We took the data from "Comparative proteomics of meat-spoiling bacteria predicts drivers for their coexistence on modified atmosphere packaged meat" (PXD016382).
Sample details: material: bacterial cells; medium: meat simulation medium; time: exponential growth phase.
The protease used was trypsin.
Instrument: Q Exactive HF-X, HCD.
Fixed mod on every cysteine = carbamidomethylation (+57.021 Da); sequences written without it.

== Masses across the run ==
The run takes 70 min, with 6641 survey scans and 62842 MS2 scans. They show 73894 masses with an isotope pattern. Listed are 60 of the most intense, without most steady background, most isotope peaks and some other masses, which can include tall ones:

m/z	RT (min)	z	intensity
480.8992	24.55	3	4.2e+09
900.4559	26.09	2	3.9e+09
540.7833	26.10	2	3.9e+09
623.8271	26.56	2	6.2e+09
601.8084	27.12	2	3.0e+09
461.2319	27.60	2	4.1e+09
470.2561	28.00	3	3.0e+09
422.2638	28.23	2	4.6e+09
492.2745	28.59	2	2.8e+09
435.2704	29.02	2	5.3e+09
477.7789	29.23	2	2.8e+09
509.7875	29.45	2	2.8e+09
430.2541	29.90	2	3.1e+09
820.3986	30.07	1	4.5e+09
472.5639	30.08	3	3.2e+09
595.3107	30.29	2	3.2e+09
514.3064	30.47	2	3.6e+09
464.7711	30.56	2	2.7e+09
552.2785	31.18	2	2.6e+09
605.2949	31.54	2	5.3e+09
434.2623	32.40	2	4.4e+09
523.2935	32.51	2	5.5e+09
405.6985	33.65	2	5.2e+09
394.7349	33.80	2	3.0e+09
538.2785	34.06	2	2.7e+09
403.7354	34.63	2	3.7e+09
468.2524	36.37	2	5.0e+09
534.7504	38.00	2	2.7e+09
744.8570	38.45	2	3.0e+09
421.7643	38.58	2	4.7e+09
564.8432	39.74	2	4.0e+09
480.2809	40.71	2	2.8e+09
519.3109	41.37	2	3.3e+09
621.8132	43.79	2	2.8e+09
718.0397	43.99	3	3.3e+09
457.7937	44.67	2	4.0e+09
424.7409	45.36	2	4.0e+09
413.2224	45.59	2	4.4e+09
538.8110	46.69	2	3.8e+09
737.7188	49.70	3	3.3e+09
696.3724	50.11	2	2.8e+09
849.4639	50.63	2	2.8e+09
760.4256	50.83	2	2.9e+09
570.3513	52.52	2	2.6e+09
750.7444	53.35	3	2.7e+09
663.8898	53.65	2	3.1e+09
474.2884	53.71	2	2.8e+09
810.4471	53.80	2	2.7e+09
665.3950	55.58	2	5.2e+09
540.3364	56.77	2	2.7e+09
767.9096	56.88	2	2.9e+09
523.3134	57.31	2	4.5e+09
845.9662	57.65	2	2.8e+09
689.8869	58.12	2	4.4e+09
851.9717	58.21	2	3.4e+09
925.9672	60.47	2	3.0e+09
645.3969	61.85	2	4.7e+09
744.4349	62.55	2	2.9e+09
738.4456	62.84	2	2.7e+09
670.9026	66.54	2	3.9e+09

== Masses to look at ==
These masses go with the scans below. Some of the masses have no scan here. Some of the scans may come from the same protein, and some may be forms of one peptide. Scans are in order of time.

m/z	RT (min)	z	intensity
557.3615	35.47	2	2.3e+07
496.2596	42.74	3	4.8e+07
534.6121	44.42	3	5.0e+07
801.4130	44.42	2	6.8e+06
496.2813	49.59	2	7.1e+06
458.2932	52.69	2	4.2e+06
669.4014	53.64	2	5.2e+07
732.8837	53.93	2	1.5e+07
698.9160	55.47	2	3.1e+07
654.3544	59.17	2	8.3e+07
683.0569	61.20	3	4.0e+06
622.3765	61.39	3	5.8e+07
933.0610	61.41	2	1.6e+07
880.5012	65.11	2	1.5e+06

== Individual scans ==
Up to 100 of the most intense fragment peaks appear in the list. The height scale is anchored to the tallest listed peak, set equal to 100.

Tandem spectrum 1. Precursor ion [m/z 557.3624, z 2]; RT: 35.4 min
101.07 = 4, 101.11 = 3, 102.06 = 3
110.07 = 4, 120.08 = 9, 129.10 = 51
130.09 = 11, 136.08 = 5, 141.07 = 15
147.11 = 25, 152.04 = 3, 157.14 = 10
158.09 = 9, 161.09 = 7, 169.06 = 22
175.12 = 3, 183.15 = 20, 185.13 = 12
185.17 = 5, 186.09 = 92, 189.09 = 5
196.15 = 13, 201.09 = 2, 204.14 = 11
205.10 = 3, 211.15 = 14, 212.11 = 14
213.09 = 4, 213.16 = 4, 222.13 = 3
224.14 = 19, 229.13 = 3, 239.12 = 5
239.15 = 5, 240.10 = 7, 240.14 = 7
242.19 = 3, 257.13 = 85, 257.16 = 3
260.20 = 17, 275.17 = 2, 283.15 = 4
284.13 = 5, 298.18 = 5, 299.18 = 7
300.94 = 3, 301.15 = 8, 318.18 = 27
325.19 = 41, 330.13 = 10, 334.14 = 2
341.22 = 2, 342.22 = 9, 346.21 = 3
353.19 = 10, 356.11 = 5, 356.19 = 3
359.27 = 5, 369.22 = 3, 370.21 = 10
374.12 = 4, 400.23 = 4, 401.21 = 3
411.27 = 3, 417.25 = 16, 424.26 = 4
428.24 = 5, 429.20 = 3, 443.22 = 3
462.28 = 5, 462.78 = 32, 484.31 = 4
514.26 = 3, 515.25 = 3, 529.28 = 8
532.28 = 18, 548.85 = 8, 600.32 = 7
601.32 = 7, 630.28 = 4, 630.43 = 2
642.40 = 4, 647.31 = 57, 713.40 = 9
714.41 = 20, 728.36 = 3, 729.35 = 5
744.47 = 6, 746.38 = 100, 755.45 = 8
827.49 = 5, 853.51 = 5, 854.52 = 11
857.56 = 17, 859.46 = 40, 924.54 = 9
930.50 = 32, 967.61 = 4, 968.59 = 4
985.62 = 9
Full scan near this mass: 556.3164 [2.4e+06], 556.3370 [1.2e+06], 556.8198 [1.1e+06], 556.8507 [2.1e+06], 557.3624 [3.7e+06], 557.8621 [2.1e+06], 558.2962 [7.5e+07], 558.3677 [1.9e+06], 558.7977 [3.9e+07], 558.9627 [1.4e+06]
Annotation: 147.11 (y1+) | 260.20 (y2+) | 359.27 (y3+) | 630.43 (y6+) | 744.47 (y7+) | 857.56 (y8+) | 985.62 (y9+) | 257.16 (b2+) | 755.45 (b7+) | 854.52 (b8+) | 967.61 (b9+) | 484.31 (b9++) | 129.10 (y1-H2O+) | 130.09 (y1-NH3+) | 242.19 (y2-H2O+) | 968.59 (y9-NH3+) | 239.15 (b2-H2O+) | 240.14 (b2-NH3+) | 369.22 (b7-H2O++) | 101.11 (a1+) | 548.85 (precursor-NH3++) | 101.07 (imm(Q))
Interpretation: KQLNATVVLK
P(correct): 0.90
Alternatives: none close
Source protein: ADP-dependent (S)-NAD(P)H-hydrate dehydratase (nnrD, A0AAW9K2G0)
Another precursor seems to contribute: ANALVDDVNGK (2+), giving 186.09 (b2+) | 204.14 (y2+) | 257.13 (b3+) | 318.18 (y3+) | 417.25 (y4+) | 532.28 (y5+) | 647.31 (y6+) | 746.38 (y7+) | 859.46 (y8+) | 930.50 (y9+)

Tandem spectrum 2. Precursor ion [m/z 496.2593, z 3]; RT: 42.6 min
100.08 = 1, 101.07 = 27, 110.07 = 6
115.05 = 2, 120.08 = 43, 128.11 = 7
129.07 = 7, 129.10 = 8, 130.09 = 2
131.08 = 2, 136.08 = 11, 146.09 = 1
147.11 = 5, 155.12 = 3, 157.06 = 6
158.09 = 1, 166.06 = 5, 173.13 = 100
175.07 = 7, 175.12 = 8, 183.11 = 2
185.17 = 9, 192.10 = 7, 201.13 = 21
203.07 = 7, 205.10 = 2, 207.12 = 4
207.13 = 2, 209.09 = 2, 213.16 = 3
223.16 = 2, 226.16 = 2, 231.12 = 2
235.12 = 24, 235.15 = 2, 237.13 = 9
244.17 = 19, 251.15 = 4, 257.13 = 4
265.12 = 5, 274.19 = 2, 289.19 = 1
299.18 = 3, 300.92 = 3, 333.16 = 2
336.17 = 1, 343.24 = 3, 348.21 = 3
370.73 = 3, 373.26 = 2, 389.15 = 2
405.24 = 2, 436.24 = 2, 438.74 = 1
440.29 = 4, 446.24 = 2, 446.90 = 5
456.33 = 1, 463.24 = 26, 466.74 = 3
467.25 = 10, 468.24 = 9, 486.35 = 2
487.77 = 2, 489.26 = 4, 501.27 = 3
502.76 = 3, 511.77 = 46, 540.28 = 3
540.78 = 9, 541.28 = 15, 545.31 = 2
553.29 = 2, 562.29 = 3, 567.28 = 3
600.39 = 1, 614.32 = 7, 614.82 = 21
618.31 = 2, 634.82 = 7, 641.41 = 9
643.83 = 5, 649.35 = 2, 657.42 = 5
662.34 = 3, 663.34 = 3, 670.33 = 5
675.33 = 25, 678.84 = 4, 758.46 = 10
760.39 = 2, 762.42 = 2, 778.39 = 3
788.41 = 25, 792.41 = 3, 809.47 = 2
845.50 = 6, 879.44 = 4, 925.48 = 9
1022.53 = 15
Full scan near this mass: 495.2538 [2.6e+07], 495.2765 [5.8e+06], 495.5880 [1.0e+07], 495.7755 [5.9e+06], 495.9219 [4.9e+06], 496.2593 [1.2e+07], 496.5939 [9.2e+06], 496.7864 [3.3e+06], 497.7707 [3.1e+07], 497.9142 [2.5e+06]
Annotation: 175.12 (y1+) | 489.26 (y3+) | 618.31 (y4+) | 675.33 (y5+) | 788.41 (y6+) | 925.48 (y7+) | 463.24 (y7++) | 1022.53 (y8+) | 511.77 (y8++) | 643.83 (y10++) | 201.13 (b2+) | 562.29 (b5+) | 158.09 (y1-NH3+) | 502.76 (y8-H2O++) | 553.29 (y9-H2O++) | 634.82 (y10-H2O++) | 183.11 (b2-H2O+) | 173.13 (a2+) | 207.13 (internal-PH-CO) | 223.16 (internal-HL-CO) | 235.12 (internal-PH) | 237.13 (internal-YT-CO) | 251.15 (internal-HL) | 265.12 (internal-YT) | 336.17 (internal-TPH) | 348.21 (internal-PHL) | 101.07 (imm(Q)) | 110.07 (imm(H)) | 136.08 (imm(Y))
Interpretation: TVYTPHLGEWQR
P(correct): 0.99
Alternatives: none close
Source protein: ADP-dependent (S)-NAD(P)H-hydrate dehydratase (nnrD, A0AAW9K2G0)
Another precursor seems to contribute: FSTGNLVVR (2+), giving 274.19 (y2+) | 373.26 (y3+) | 486.35 (y4+) | 600.39 (y5+) | 657.42 (y6+) | 758.46 (y7+) | 845.50 (y8+)

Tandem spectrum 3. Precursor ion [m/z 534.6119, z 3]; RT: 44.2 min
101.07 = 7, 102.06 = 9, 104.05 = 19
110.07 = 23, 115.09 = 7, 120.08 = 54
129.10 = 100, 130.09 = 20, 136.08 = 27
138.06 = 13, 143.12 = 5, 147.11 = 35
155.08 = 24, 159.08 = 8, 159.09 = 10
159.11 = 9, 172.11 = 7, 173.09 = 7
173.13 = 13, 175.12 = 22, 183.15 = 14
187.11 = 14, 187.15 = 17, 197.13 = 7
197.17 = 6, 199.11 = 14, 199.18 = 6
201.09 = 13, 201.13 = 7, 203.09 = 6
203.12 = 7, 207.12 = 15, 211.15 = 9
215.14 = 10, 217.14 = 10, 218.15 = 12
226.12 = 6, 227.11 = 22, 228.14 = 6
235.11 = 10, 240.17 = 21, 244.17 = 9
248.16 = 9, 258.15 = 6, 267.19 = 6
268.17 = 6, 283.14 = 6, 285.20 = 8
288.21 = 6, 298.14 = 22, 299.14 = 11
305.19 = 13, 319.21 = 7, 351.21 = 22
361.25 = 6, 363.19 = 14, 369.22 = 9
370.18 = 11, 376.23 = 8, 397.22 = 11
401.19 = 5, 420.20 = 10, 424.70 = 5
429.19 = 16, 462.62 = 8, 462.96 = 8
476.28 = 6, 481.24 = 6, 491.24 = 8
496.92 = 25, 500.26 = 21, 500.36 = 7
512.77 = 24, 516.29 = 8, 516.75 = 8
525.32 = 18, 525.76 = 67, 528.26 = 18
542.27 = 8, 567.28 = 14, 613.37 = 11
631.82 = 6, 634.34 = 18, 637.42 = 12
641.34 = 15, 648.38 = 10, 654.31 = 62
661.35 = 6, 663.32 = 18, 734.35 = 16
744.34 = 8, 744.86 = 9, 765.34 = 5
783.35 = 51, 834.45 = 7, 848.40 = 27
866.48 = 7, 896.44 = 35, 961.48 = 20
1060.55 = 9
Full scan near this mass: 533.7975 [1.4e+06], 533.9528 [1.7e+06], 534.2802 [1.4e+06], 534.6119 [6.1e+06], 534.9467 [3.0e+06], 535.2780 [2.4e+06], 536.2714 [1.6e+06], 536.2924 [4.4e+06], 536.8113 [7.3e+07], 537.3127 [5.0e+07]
Annotation: 147.11 (y1+) | 363.19 (y3+) | 663.32 (y5+) | 734.35 (y6+) | 848.40 (y7+) | 424.70 (y7++) | 961.48 (y8+) | 481.24 (y8++) | 1060.55 (y9+) | 631.82 (y11++) | 744.86 (y13++) | 496.92 (y13+++) | 211.15 (b2+) | 542.27 (b5+) | 641.34 (b6+) | 129.10 (y1-H2O+) | 130.09 (y1-NH3+) | 258.15 (y2-H2O+) | 173.09 (y3-H2O++) | 183.15 (a2+) | 298.14 (internal-PEA) | 429.19 (internal-PEAM) | 528.26 (internal-PEAMV) | 102.06 (imm(E)) | 104.05 (imm(M)) | 110.07 (imm(H)) | 136.08 (imm(Y))
Interpretation: LPEAMVLNAYHSEK
P(correct): 0.99
Alternatives: none close
Source protein: ADP-dependent (S)-NAD(P)H-hydrate dehydratase (nnrD, A0AAW9K2G0)

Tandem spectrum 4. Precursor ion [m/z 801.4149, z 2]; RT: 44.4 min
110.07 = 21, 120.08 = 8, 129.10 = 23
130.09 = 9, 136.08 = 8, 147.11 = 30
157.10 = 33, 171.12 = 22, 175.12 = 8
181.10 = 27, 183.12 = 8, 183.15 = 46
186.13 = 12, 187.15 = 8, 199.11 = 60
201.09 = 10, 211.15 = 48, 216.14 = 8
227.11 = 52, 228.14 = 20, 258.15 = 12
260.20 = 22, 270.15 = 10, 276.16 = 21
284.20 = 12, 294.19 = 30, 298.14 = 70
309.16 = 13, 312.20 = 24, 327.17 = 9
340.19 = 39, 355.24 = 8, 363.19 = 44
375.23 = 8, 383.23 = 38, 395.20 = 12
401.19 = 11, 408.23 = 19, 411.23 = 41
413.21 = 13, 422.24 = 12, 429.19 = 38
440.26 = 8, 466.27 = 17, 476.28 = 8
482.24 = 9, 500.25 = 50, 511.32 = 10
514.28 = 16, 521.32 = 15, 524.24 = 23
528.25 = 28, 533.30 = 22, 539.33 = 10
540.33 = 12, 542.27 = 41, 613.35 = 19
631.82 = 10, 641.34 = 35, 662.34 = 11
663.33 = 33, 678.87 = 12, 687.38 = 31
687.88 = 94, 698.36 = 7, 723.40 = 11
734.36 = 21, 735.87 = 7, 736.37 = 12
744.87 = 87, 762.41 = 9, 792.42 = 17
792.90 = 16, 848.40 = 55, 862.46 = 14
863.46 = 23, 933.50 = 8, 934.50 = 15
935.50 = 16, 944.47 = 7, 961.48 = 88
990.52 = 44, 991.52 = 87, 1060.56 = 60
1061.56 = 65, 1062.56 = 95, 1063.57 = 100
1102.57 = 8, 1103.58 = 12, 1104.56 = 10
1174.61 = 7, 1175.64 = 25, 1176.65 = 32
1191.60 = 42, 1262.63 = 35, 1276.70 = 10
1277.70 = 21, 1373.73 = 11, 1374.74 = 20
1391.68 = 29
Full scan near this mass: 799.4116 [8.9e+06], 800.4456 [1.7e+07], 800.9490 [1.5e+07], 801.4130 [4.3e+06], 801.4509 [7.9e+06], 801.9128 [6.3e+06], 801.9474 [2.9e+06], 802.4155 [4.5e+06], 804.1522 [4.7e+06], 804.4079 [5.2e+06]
The same neutral mass as scan 3, at another charge and at about the same time. Recurring here: that scan's y1+, y3+, y6+, y7+, y8+, y9+, y11++ and y13++.
Annotation: 147.11 (y1+) | 276.16 (y2+) | 363.19 (y3+) | 500.25 (y4+) | 734.36 (y6+) | 848.40 (y7+) | 961.48 (y8+) | 1060.56 (y9+) | 1191.60 (y10+) | 1262.63 (y11+) | 631.82 (y11++) | 1391.68 (y12+) | 744.87 (y13++) | 211.15 (b2+) | 340.19 (b3+) | 411.23 (b4+) | 542.27 (b5+) | 641.34 (b6+) | 1102.57 (b10+) | 129.10 (y1-H2O+) | 130.09 (y1-NH3+) | 258.15 (y2-H2O+) | 482.24 (y4-H2O+) | 735.87 (y13-H2O++) | 183.15 (a2+) | 312.20 (a3+) | 383.23 (a4+) | 514.28 (a5+) | 613.35 (a6+) | 792.90 (precursor-NH3++) | 298.14 (internal-PEA) | 429.19 (internal-PEAM) | 528.25 (internal-PEAMV) | 110.07 (imm(H)) | 136.08 (imm(Y)) | 736.37 (y13-H2O++ 13C) | 1103.58 (b10+ 13C)
Interpretation: LPEAMVLNAYHSEK
P(correct): 0.99
Alternatives: none close
Source protein: ADP-dependent (S)-NAD(P)H-hydrate dehydratase (nnrD, A0AAW9K2G0)
Another precursor seems to contribute: VGAPTIAGATVEGTVEK (2+), giving 157.10 (b2+) | 228.14 (b3+) | 375.23 (y3+) | 476.28 (y4+) | 533.30 (y5+) | 539.33 (b6+) | 662.34 (y6+) | 862.46 (y8+) | 933.50 (y9+) | 990.52 (y10+) | 1061.56 (y11+)

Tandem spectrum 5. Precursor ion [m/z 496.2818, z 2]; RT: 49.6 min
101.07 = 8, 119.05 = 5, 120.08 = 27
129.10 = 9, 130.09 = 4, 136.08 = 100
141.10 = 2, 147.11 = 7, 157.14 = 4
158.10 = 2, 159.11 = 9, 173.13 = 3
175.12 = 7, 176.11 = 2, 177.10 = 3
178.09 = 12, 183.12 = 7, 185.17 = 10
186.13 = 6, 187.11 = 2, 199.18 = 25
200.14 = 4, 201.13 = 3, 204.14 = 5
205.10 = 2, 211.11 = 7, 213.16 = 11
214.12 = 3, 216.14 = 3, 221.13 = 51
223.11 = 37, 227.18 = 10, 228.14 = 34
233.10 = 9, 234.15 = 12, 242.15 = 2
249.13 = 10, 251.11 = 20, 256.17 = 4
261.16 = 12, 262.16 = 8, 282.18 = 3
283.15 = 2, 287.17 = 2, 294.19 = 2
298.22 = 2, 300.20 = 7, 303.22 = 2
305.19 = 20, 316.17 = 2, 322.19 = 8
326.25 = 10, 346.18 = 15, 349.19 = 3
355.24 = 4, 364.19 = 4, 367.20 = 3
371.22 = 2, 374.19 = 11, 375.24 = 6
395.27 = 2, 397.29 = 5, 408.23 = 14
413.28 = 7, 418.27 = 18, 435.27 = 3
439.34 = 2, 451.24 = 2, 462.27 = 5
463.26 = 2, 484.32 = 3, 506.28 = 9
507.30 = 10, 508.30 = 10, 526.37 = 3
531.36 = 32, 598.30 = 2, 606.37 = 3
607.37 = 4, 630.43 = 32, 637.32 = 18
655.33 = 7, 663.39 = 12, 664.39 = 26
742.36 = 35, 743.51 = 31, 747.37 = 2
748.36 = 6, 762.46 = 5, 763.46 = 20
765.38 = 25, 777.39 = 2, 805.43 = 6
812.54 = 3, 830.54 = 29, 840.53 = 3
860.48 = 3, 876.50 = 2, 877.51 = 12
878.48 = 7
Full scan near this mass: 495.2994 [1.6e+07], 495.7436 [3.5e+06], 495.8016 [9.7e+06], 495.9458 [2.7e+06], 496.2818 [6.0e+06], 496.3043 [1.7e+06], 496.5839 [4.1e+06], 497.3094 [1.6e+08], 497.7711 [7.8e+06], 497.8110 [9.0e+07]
Annotation: 175.12 (y1+) | 262.16 (y2+) | 375.24 (y3+) | 506.28 (y4+) | 637.32 (y5+) | 765.38 (y6+) | 227.18 (b2+) | 355.24 (b3+) | 158.10 (y1-NH3+) | 747.37 (y6-H2O+) | 748.36 (y6-NH3+) | 374.19 (y6-H2O++) | 199.18 (a2+) | 101.07 (imm(Q))
Interpretation: LLQMMLSR
P(correct): 0.90
Alternatives: none close
Source protein: Pantothenate kinase (coaA, A0AAW9JZQ3)
Another precursor seems to contribute: INVGVVFGGK (2+), giving 147.11 (y1+) | 204.14 (y2+) | 228.14 (b2+) | 261.16 (y3+) | 408.23 (y4+) | 507.30 (y5+) | 606.37 (y6+) | 663.39 (y7+) | 762.46 (y8+) | 876.50 (y9+)

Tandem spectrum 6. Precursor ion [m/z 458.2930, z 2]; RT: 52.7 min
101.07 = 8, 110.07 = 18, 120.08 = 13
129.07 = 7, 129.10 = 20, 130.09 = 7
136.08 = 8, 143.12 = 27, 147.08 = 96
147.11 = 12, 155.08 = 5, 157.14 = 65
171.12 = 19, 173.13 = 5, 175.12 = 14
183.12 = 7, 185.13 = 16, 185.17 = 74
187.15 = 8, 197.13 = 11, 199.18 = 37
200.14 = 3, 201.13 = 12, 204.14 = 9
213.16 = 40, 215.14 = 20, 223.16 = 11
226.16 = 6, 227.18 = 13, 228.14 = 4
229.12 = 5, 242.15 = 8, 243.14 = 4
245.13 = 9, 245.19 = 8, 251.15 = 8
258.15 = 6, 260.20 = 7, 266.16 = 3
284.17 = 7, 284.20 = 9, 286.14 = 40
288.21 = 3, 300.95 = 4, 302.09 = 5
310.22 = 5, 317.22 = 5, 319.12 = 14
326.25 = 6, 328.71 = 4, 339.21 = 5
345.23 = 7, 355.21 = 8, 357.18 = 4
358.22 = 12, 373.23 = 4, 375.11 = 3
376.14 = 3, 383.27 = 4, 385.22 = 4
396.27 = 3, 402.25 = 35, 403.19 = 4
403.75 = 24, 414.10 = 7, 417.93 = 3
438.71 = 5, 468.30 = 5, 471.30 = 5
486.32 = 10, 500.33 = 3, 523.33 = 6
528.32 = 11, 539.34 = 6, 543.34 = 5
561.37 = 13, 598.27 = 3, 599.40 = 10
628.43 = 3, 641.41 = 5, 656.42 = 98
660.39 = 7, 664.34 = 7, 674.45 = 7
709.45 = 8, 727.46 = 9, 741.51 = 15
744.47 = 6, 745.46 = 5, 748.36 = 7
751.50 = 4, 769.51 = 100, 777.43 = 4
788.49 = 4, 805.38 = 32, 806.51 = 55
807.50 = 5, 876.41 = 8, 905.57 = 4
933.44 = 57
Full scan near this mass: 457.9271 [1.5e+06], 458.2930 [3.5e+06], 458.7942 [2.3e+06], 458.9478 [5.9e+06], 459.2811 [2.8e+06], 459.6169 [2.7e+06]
Annotation: 147.08 (y2+) | 226.16 (b2+) | 373.23 (b3+) | 486.32 (b4+) | 599.40 (b5+) | 656.42 (b6+) | 328.71 (b6++) | 769.51 (b7+) | 129.07 (y2-H2O+) | 242.15 (y3-H2O+) | 468.30 (b4-H2O+) | 751.50 (b7-H2O+) | 628.43 (a6+) | 741.51 (a7+) | 358.22 (internal-PFI) | 471.30 (internal-PFII) | 528.32 (internal-PFIIG) | 641.41 (internal-PFIIGI) | 120.08 (imm(F))
Interpretation: KPFIIGIAG
P(correct): 0.98
Alternatives: none close
Source protein: Pantothenate kinase (coaA, A0AAW9JZQ3)

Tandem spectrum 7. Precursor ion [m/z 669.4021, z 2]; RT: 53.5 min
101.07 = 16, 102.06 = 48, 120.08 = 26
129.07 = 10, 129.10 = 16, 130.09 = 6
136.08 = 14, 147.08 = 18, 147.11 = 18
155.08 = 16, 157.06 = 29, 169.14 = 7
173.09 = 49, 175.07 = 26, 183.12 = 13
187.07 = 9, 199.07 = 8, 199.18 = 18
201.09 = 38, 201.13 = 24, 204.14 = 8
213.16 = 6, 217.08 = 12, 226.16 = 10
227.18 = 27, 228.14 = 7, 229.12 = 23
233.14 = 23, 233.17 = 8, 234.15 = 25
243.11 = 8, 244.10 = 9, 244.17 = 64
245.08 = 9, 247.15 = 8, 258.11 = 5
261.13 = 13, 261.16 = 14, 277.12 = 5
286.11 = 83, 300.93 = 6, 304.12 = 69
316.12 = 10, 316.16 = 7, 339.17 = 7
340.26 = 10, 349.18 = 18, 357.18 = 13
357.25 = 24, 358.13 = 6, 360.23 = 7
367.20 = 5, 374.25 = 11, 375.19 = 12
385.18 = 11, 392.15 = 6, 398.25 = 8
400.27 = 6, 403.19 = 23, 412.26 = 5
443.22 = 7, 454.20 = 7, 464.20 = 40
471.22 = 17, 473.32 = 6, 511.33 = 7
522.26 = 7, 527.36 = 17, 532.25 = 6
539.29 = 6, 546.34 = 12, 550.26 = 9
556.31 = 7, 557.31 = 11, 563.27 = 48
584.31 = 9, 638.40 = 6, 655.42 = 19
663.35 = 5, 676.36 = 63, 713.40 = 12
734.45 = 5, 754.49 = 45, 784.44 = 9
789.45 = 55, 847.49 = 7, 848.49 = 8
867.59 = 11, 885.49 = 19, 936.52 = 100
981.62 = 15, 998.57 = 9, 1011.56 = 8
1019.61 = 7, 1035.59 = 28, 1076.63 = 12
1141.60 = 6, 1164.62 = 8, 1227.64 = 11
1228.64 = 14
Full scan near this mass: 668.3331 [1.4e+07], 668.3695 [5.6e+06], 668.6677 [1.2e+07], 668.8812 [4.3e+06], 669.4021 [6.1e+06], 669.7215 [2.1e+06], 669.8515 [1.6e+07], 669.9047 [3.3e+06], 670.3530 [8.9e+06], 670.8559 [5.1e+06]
Annotation: 147.11 (y1+) | 244.17 (y2+) | 357.25 (y3+) | 527.36 (y5+) | 655.42 (y6+) | 754.49 (y7+) | 867.59 (y8+) | 981.62 (y9+) | 229.12 (b2+) | 357.18 (b3+) | 471.22 (b4+) | 584.31 (b5+) | 129.10 (y1-H2O+) | 130.09 (y1-NH3+) | 226.16 (y2-H2O+) | 638.40 (y6-NH3+) | 339.17 (b3-H2O+) | 454.20 (b4-NH3+) | 1076.63 (b10-H2O+) | 201.13 (a2+) | 556.31 (a5+) | 101.07 (imm(Q))
Interpretation: LDQNIVQGILPK
P(correct): 0.99
Alternatives: none close
Source protein: ADP-dependent (S)-NAD(P)H-hydrate dehydratase (nnrD, A0AAW9K2G0)
Another precursor seems to contribute: SSEVFLLVDDSK (2+), giving 175.07 (b2+) | 234.15 (y2+) | 304.12 (b3+) | 349.18 (y3+) | 403.19 (b4+) | 464.20 (y4+) | 550.26 (b5+) | 563.27 (y5+) | 663.35 (b6+) | 676.36 (y6+) | 789.45 (y7+) | 936.52 (y8+) | 1035.59 (y9+) | 1164.62 (y10+)

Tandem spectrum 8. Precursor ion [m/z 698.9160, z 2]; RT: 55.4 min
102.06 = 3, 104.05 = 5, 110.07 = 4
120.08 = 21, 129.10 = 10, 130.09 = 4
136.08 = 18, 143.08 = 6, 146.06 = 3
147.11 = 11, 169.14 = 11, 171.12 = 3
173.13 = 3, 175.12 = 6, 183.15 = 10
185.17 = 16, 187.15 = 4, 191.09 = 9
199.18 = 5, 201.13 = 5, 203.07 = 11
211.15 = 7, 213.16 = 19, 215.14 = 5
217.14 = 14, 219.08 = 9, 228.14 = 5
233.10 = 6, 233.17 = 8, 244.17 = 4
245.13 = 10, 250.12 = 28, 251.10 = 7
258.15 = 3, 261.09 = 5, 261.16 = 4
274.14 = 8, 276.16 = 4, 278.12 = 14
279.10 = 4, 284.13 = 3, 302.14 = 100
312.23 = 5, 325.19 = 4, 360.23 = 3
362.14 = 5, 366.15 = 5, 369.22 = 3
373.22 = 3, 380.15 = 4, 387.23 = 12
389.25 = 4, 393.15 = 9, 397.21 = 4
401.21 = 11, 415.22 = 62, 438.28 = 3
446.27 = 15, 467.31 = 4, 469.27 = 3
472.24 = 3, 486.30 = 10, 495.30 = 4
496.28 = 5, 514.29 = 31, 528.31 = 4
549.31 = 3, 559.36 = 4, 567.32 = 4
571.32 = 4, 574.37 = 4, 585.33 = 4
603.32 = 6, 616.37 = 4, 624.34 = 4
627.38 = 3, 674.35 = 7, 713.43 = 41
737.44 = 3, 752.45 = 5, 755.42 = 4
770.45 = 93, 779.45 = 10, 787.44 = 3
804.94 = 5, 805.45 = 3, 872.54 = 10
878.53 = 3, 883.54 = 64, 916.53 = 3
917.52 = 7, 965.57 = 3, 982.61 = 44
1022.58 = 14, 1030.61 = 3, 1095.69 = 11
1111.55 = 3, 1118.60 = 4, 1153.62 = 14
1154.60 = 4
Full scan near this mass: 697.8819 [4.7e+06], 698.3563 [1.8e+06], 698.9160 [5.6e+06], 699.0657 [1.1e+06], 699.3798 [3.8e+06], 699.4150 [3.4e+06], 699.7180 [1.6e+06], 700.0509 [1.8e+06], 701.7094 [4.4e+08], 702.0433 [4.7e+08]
Annotation: 147.11 (y1+) | 276.16 (y2+) | 389.25 (y3+) | 446.27 (y4+) | 559.36 (y5+) | 616.37 (y6+) | 713.43 (y7+) | 770.45 (y8+) | 883.54 (y9+) | 982.61 (y10+) | 1095.69 (y11+) | 203.07 (b2+) | 302.14 (b3+) | 415.22 (b4+) | 514.29 (b5+) | 627.38 (b6+) | 129.10 (y1-H2O+) | 130.09 (y1-NH3+) | 258.15 (y2-H2O+) | 752.45 (y8-H2O+) | 284.13 (b3-H2O+) | 397.21 (b4-H2O+) | 496.28 (b5-H2O+) | 274.14 (a3+) | 387.23 (a4+) | 486.30 (a5+) | 171.12 (internal-IG) | 185.17 (internal-VI-CO) | 213.16 (internal-VI) | 228.14 (internal-GLG) | 312.23 (internal-VIV) | 325.19 (internal-IGPG) | 438.28 (internal-PGLGL) | 567.32 (internal-PGLGLE) | 102.06 (imm(E))
Interpretation: SDVIVIGPGLGLEK
P(correct): 0.99
Alternatives: none close
Source protein: ADP-dependent (S)-NAD(P)H-hydrate dehydratase (nnrD, A0AAW9K2G0)
Another precursor seems to contribute: NYDMPIIMVTAK (2+), giving 278.12 (b2+) | 393.15 (b3+) | 549.31 (y5+) | 872.54 (y8+) | 1118.60 (y10+)

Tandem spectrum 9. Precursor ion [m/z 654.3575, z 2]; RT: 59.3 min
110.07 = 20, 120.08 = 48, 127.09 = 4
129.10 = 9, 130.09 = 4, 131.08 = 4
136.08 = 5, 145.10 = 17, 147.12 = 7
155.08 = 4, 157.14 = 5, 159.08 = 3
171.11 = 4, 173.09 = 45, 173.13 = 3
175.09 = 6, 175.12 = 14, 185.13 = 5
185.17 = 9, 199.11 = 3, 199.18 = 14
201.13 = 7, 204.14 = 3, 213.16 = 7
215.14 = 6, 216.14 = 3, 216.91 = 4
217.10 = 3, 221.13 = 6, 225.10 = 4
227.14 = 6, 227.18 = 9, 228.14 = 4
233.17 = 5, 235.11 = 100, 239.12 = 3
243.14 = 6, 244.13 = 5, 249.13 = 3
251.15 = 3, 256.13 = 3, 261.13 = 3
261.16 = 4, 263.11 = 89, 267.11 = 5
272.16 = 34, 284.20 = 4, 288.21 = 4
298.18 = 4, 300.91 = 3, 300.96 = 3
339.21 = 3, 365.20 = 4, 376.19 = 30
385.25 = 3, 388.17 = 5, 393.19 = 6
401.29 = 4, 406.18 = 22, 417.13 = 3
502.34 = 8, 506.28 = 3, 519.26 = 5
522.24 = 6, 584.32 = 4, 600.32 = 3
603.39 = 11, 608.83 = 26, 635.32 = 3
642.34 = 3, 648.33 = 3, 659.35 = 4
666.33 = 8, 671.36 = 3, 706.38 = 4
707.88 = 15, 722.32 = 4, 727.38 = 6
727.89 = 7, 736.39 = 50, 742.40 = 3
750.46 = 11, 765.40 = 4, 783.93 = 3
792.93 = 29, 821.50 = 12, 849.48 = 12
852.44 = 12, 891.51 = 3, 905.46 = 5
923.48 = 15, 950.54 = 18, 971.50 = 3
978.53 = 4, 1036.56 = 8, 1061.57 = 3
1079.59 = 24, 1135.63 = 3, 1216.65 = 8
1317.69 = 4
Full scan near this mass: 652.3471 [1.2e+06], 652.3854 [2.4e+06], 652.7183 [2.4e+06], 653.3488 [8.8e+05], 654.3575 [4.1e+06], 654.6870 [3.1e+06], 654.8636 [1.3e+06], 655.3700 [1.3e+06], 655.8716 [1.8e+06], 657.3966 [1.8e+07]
Annotation: 406.18 (y3+) | 519.26 (y4+) | 666.33 (y5+) | 765.40 (y6+) | 852.44 (y7+) | 923.48 (y8+) | 1036.56 (y9+) | 1135.63 (y10+) | 173.09 (b2+) | 272.16 (b3+) | 385.25 (b4+) | 388.17 (y3-H2O+) | 905.46 (y8-H2O+) | 155.08 (b2-H2O+) | 145.10 (a2+) | 284.20 (internal-AVL) | 110.07 (imm(H)) | 120.08 (imm(F)) | 136.08 (imm(Y))
Interpretation: TAVLASVFLHSY
P(correct): 0.90
Alternatives: none close
Source protein: ADP-dependent (S)-NAD(P)H-hydrate dehydratase (nnrD, A0AAW9K2G0)

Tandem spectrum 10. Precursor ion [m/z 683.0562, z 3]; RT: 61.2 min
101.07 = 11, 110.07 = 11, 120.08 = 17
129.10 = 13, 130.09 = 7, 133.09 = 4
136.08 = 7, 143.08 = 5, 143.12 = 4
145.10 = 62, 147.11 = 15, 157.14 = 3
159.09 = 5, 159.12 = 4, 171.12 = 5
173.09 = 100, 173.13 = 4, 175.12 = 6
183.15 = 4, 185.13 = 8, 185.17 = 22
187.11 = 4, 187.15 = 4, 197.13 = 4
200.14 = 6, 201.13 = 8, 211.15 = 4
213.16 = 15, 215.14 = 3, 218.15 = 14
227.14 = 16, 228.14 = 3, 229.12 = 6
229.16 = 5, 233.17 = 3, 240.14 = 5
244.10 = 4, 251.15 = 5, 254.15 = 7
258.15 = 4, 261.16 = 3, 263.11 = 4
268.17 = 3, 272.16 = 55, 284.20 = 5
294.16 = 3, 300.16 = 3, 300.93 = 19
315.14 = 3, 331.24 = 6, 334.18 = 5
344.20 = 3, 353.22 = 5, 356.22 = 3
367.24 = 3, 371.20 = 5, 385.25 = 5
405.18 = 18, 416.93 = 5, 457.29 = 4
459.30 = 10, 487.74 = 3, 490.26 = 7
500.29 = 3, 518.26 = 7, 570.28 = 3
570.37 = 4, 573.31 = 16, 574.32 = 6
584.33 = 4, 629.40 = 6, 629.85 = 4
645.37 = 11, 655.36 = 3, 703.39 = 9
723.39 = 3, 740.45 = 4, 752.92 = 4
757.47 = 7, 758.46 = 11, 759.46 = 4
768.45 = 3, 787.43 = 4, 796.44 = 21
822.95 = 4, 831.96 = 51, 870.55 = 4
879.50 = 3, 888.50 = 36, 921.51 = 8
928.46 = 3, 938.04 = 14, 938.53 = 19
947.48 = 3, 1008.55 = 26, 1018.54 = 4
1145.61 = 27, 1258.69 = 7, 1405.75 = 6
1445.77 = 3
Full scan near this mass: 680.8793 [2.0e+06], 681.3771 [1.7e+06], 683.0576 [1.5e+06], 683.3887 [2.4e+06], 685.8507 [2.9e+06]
Relative to scan 9, this peptide measures about 739.45 Da heavier. Shared peaks include scan 9's b2+, b3+ and b4+. Shifted by that mass: that scan's y3+ to 1145.61 (y10+ here), y4+ to 1258.69 (y11+ here).
Annotation: 147.11 (y1+) | 218.15 (y2+) | 331.24 (y3+) | 459.30 (y4+) | 574.32 (y5+) | 645.37 (y6+) | 921.51 (y8+) | 1008.55 (y9+) | 1145.61 (y10+) | 573.31 (y10++) | 1258.69 (y11+) | 629.85 (y11++) | 703.39 (y12++) | 752.92 (y13++) | 796.44 (y14++) | 831.96 (y15++) | 888.50 (y16++) | 938.04 (y17++) | 173.09 (b2+) | 272.16 (b3+) | 385.25 (b4+) | 129.10 (y1-H2O+) | 130.09 (y1-NH3+) | 200.14 (y2-H2O+) | 201.13 (y2-NH3+) | 740.45 (y7-H2O+) | 787.43 (y14-H2O++) | 822.95 (y15-H2O++) | 879.50 (y16-H2O++) | 254.15 (b3-H2O+) | 367.24 (b4-H2O+) | 145.10 (a2+) | 143.12 (internal-AV-CO) | 157.14 (internal-LA-CO) | 159.12 (internal-SV-CO) | 171.12 (internal-AV) | 185.13 (internal-LA) | 185.17 (internal-VL-CO) | 187.11 (internal-SV) | 213.16 (internal-VL) | 233.17 (internal-FL-CO) | 240.14 (internal-ASV-H2O) | 244.10 (internal-DQ) | 251.15 (internal-LH) | 258.15 (internal-ASV) | 261.16 (internal-FL) | 284.20 (internal-AVL) | 300.16 (internal-IAD) | 315.14 (internal-ADQ) | 334.18 (internal-SVF) | 101.07 (imm(Q)) | 110.07 (imm(H)) | 120.08 (imm(F)) | 136.08 (imm(Y)) | 938.53 (y17++ 13C)
Interpretation: TAVLASVFLHSYIADQLAK
P(correct): 0.99
Alternatives: none close
Source protein: ADP-dependent (S)-NAD(P)H-hydrate dehydratase (nnrD, A0AAW9K2G0)

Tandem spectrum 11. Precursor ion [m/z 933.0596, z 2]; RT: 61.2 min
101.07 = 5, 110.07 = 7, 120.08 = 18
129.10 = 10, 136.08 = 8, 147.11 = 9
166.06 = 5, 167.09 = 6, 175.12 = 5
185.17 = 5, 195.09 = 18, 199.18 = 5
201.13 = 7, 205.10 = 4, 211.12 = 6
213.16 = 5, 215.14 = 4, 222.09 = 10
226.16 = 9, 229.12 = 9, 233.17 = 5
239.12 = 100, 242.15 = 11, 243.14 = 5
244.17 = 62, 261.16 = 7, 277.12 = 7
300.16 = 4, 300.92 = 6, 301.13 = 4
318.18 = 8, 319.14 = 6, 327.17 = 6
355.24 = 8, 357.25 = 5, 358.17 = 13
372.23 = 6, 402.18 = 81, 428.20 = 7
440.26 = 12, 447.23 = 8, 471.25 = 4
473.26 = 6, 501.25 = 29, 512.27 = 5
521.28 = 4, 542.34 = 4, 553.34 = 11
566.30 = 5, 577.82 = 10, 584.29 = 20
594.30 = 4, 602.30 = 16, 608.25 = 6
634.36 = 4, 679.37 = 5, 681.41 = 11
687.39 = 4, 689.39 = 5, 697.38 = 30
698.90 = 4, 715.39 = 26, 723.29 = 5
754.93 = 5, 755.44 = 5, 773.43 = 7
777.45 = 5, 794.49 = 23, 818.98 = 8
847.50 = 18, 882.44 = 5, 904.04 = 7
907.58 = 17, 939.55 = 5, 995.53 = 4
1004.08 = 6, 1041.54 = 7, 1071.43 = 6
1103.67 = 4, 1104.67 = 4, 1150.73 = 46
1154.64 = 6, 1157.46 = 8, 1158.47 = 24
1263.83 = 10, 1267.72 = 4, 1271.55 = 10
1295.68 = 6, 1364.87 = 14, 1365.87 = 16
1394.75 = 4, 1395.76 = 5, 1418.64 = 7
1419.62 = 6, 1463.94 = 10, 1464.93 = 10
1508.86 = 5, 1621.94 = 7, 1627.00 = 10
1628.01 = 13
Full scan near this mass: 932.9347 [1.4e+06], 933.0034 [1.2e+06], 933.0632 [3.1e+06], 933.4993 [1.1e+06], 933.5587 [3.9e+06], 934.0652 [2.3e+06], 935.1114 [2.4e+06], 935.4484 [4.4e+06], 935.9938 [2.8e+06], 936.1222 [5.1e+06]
Annotation: 147.11 (y1+) | 244.17 (y2+) | 357.25 (y3+) | 1150.73 (y10+) | 1263.83 (y11+) | 1364.87 (y12+) | 1463.94 (y13+) | 1627.00 (y14+) | 239.12 (b2+) | 402.18 (b3+) | 501.25 (b4+) | 602.30 (b5+) | 715.39 (b6+) | 1041.54 (b9+) | 521.28 (b9++) | 1154.64 (b10+) | 577.82 (b10++) | 1267.72 (b11+) | 634.36 (b11++) | 1508.86 (b13+) | 754.93 (b13++) | 1621.94 (b14+) | 129.10 (y1-H2O+) | 226.16 (y2-H2O+) | 584.29 (b5-H2O+) | 697.38 (b6-H2O+) | 512.27 (b9-H2O++) | 689.39 (b12-H2O++) | 211.12 (a2+) | 473.26 (a4+) | 201.13 (internal-VT) | 215.14 (internal-TL) | 242.15 (internal-QI) | 301.13 (internal-HY) | 327.17 (internal-PTQ) | 355.24 (internal-QII) | 440.26 (internal-LPTQ) | 553.34 (internal-PTQII) | 681.41 (internal-PTQIIQ) | 101.07 (imm(Q)) | 110.07 (imm(H)) | 136.08 (imm(Y)) | 755.44 (b13++ 13C) | 1365.87 (y12+ 13C) | 1464.93 (y13+ 13C) | 1628.01 (y14+ 13C)
Interpretation: THYVTLPTQIIQLIPK
P(correct): 0.99
Alternatives: none close
Source protein: ADP-dependent (S)-NAD(P)H-hydrate dehydratase (nnrD, A0AAW9K2G0)

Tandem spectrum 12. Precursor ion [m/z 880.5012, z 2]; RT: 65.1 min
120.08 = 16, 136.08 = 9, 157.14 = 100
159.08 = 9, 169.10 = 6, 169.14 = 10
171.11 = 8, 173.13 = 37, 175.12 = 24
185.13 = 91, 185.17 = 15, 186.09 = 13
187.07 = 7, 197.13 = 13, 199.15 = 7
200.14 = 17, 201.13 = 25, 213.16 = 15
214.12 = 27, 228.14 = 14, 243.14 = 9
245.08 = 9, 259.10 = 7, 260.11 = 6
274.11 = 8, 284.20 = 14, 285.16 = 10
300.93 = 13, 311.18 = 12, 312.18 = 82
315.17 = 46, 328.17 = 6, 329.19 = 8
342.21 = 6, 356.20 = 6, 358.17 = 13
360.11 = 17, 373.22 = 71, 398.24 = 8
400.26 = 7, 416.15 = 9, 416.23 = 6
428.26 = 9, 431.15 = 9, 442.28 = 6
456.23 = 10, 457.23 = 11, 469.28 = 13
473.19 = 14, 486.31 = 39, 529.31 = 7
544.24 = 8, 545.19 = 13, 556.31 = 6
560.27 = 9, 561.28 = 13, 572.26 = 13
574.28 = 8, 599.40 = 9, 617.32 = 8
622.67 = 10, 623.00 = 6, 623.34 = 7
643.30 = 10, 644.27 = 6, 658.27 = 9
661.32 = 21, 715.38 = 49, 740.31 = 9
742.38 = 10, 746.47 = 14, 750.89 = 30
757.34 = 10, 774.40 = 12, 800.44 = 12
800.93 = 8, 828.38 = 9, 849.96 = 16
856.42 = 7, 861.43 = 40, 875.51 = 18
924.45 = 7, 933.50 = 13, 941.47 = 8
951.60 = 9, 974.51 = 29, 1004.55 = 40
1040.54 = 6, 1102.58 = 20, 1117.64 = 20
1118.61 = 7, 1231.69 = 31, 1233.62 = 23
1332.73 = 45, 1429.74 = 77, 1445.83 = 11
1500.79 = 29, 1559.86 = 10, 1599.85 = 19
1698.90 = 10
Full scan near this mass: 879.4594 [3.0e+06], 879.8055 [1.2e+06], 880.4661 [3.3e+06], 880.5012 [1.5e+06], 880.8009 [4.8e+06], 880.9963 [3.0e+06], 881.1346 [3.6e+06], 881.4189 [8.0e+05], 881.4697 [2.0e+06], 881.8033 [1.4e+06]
Annotation: 175.12 (y1+) | 373.22 (y3+) | 486.31 (y4+) | 599.40 (y5+) | 746.47 (y6+) | 875.51 (y7+) | 1004.55 (y8+) | 1117.64 (y9+) | 1231.69 (y10+) | 1332.73 (y11+) | 1445.83 (y12+) | 1559.86 (y13+) | 201.13 (b2+) | 315.17 (b3+) | 428.26 (b4+) | 529.31 (b5+) | 356.20 (y3-NH3+) | 469.28 (y4-NH3+) | 173.13 (a2+) | 400.26 (a4+) | 311.18 (internal-NLT-H2O) | 329.19 (internal-NLT) | 120.08 (imm(F))
Interpretation: TVNLTNLEEFILPTR
P(correct): 0.90
Alternatives: none close
Source protein: Pantothenate kinase (coaA, A0AAW9JZQ3)
Another precursor seems to contribute: AIVNADDEIVVAPVMQLSLSFDHR (3+), giving 185.13 (b2+) | 284.20 (b3+) | 312.18 (y2+) | 398.24 (b4+) | 574.28 (y4+) | 661.32 (y5+) | 774.40 (y6+) | 861.43 (y7+) | 941.47 (b9+) | 1040.54 (b10+) | 1102.58 (y9+) | 1233.62 (y10+) | 1429.74 (y12+) | 1500.79 (y13+) | 1599.85 (y14+)

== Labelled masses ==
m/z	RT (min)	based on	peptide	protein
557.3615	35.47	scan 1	KQLNATVVLK	nnrD
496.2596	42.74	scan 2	TVYTPHLGEWQR	nnrD
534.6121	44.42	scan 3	LPEAMVLNAYHSEK	nnrD
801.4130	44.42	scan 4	LPEAMVLNAYHSEK	nnrD
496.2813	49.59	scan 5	LLQMMLSR	coaA
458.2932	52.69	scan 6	KPFIIGIAG	coaA
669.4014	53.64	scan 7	LDQNIVQGILPK	nnrD
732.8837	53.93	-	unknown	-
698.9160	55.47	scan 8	SDVIVIGPGLGLEK	nnrD
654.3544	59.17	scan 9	TAVLASVFLHSY	nnrD
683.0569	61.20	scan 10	TAVLASVFLHSYIADQLAK	nnrD
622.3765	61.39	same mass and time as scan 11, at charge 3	THYVTLPTQIIQLIPK	nnrD
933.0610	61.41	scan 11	THYVTLPTQIIQLIPK	nnrD
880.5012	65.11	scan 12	TVNLTNLEEFILPTR	coaA

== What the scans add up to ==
- Scans 1, 2, 3, 4, 7, 8, 9, 10 and 11: 8 peptides of ADP-dependent (S)-NAD(P)H-hydrate dehydratase (nnrD, A0AAW9K2G0). These scans cover residues 4-15, 72-85, 93-106, 147-158, 177-186 and 233-267 of its 278 residues.
- Scans 5, 6 and 12: 3 peptides of Pantothenate kinase (coaA, A0AAW9JZQ3). These scans cover residues 82-90, 102-109 and 270-284 of its 307 residues.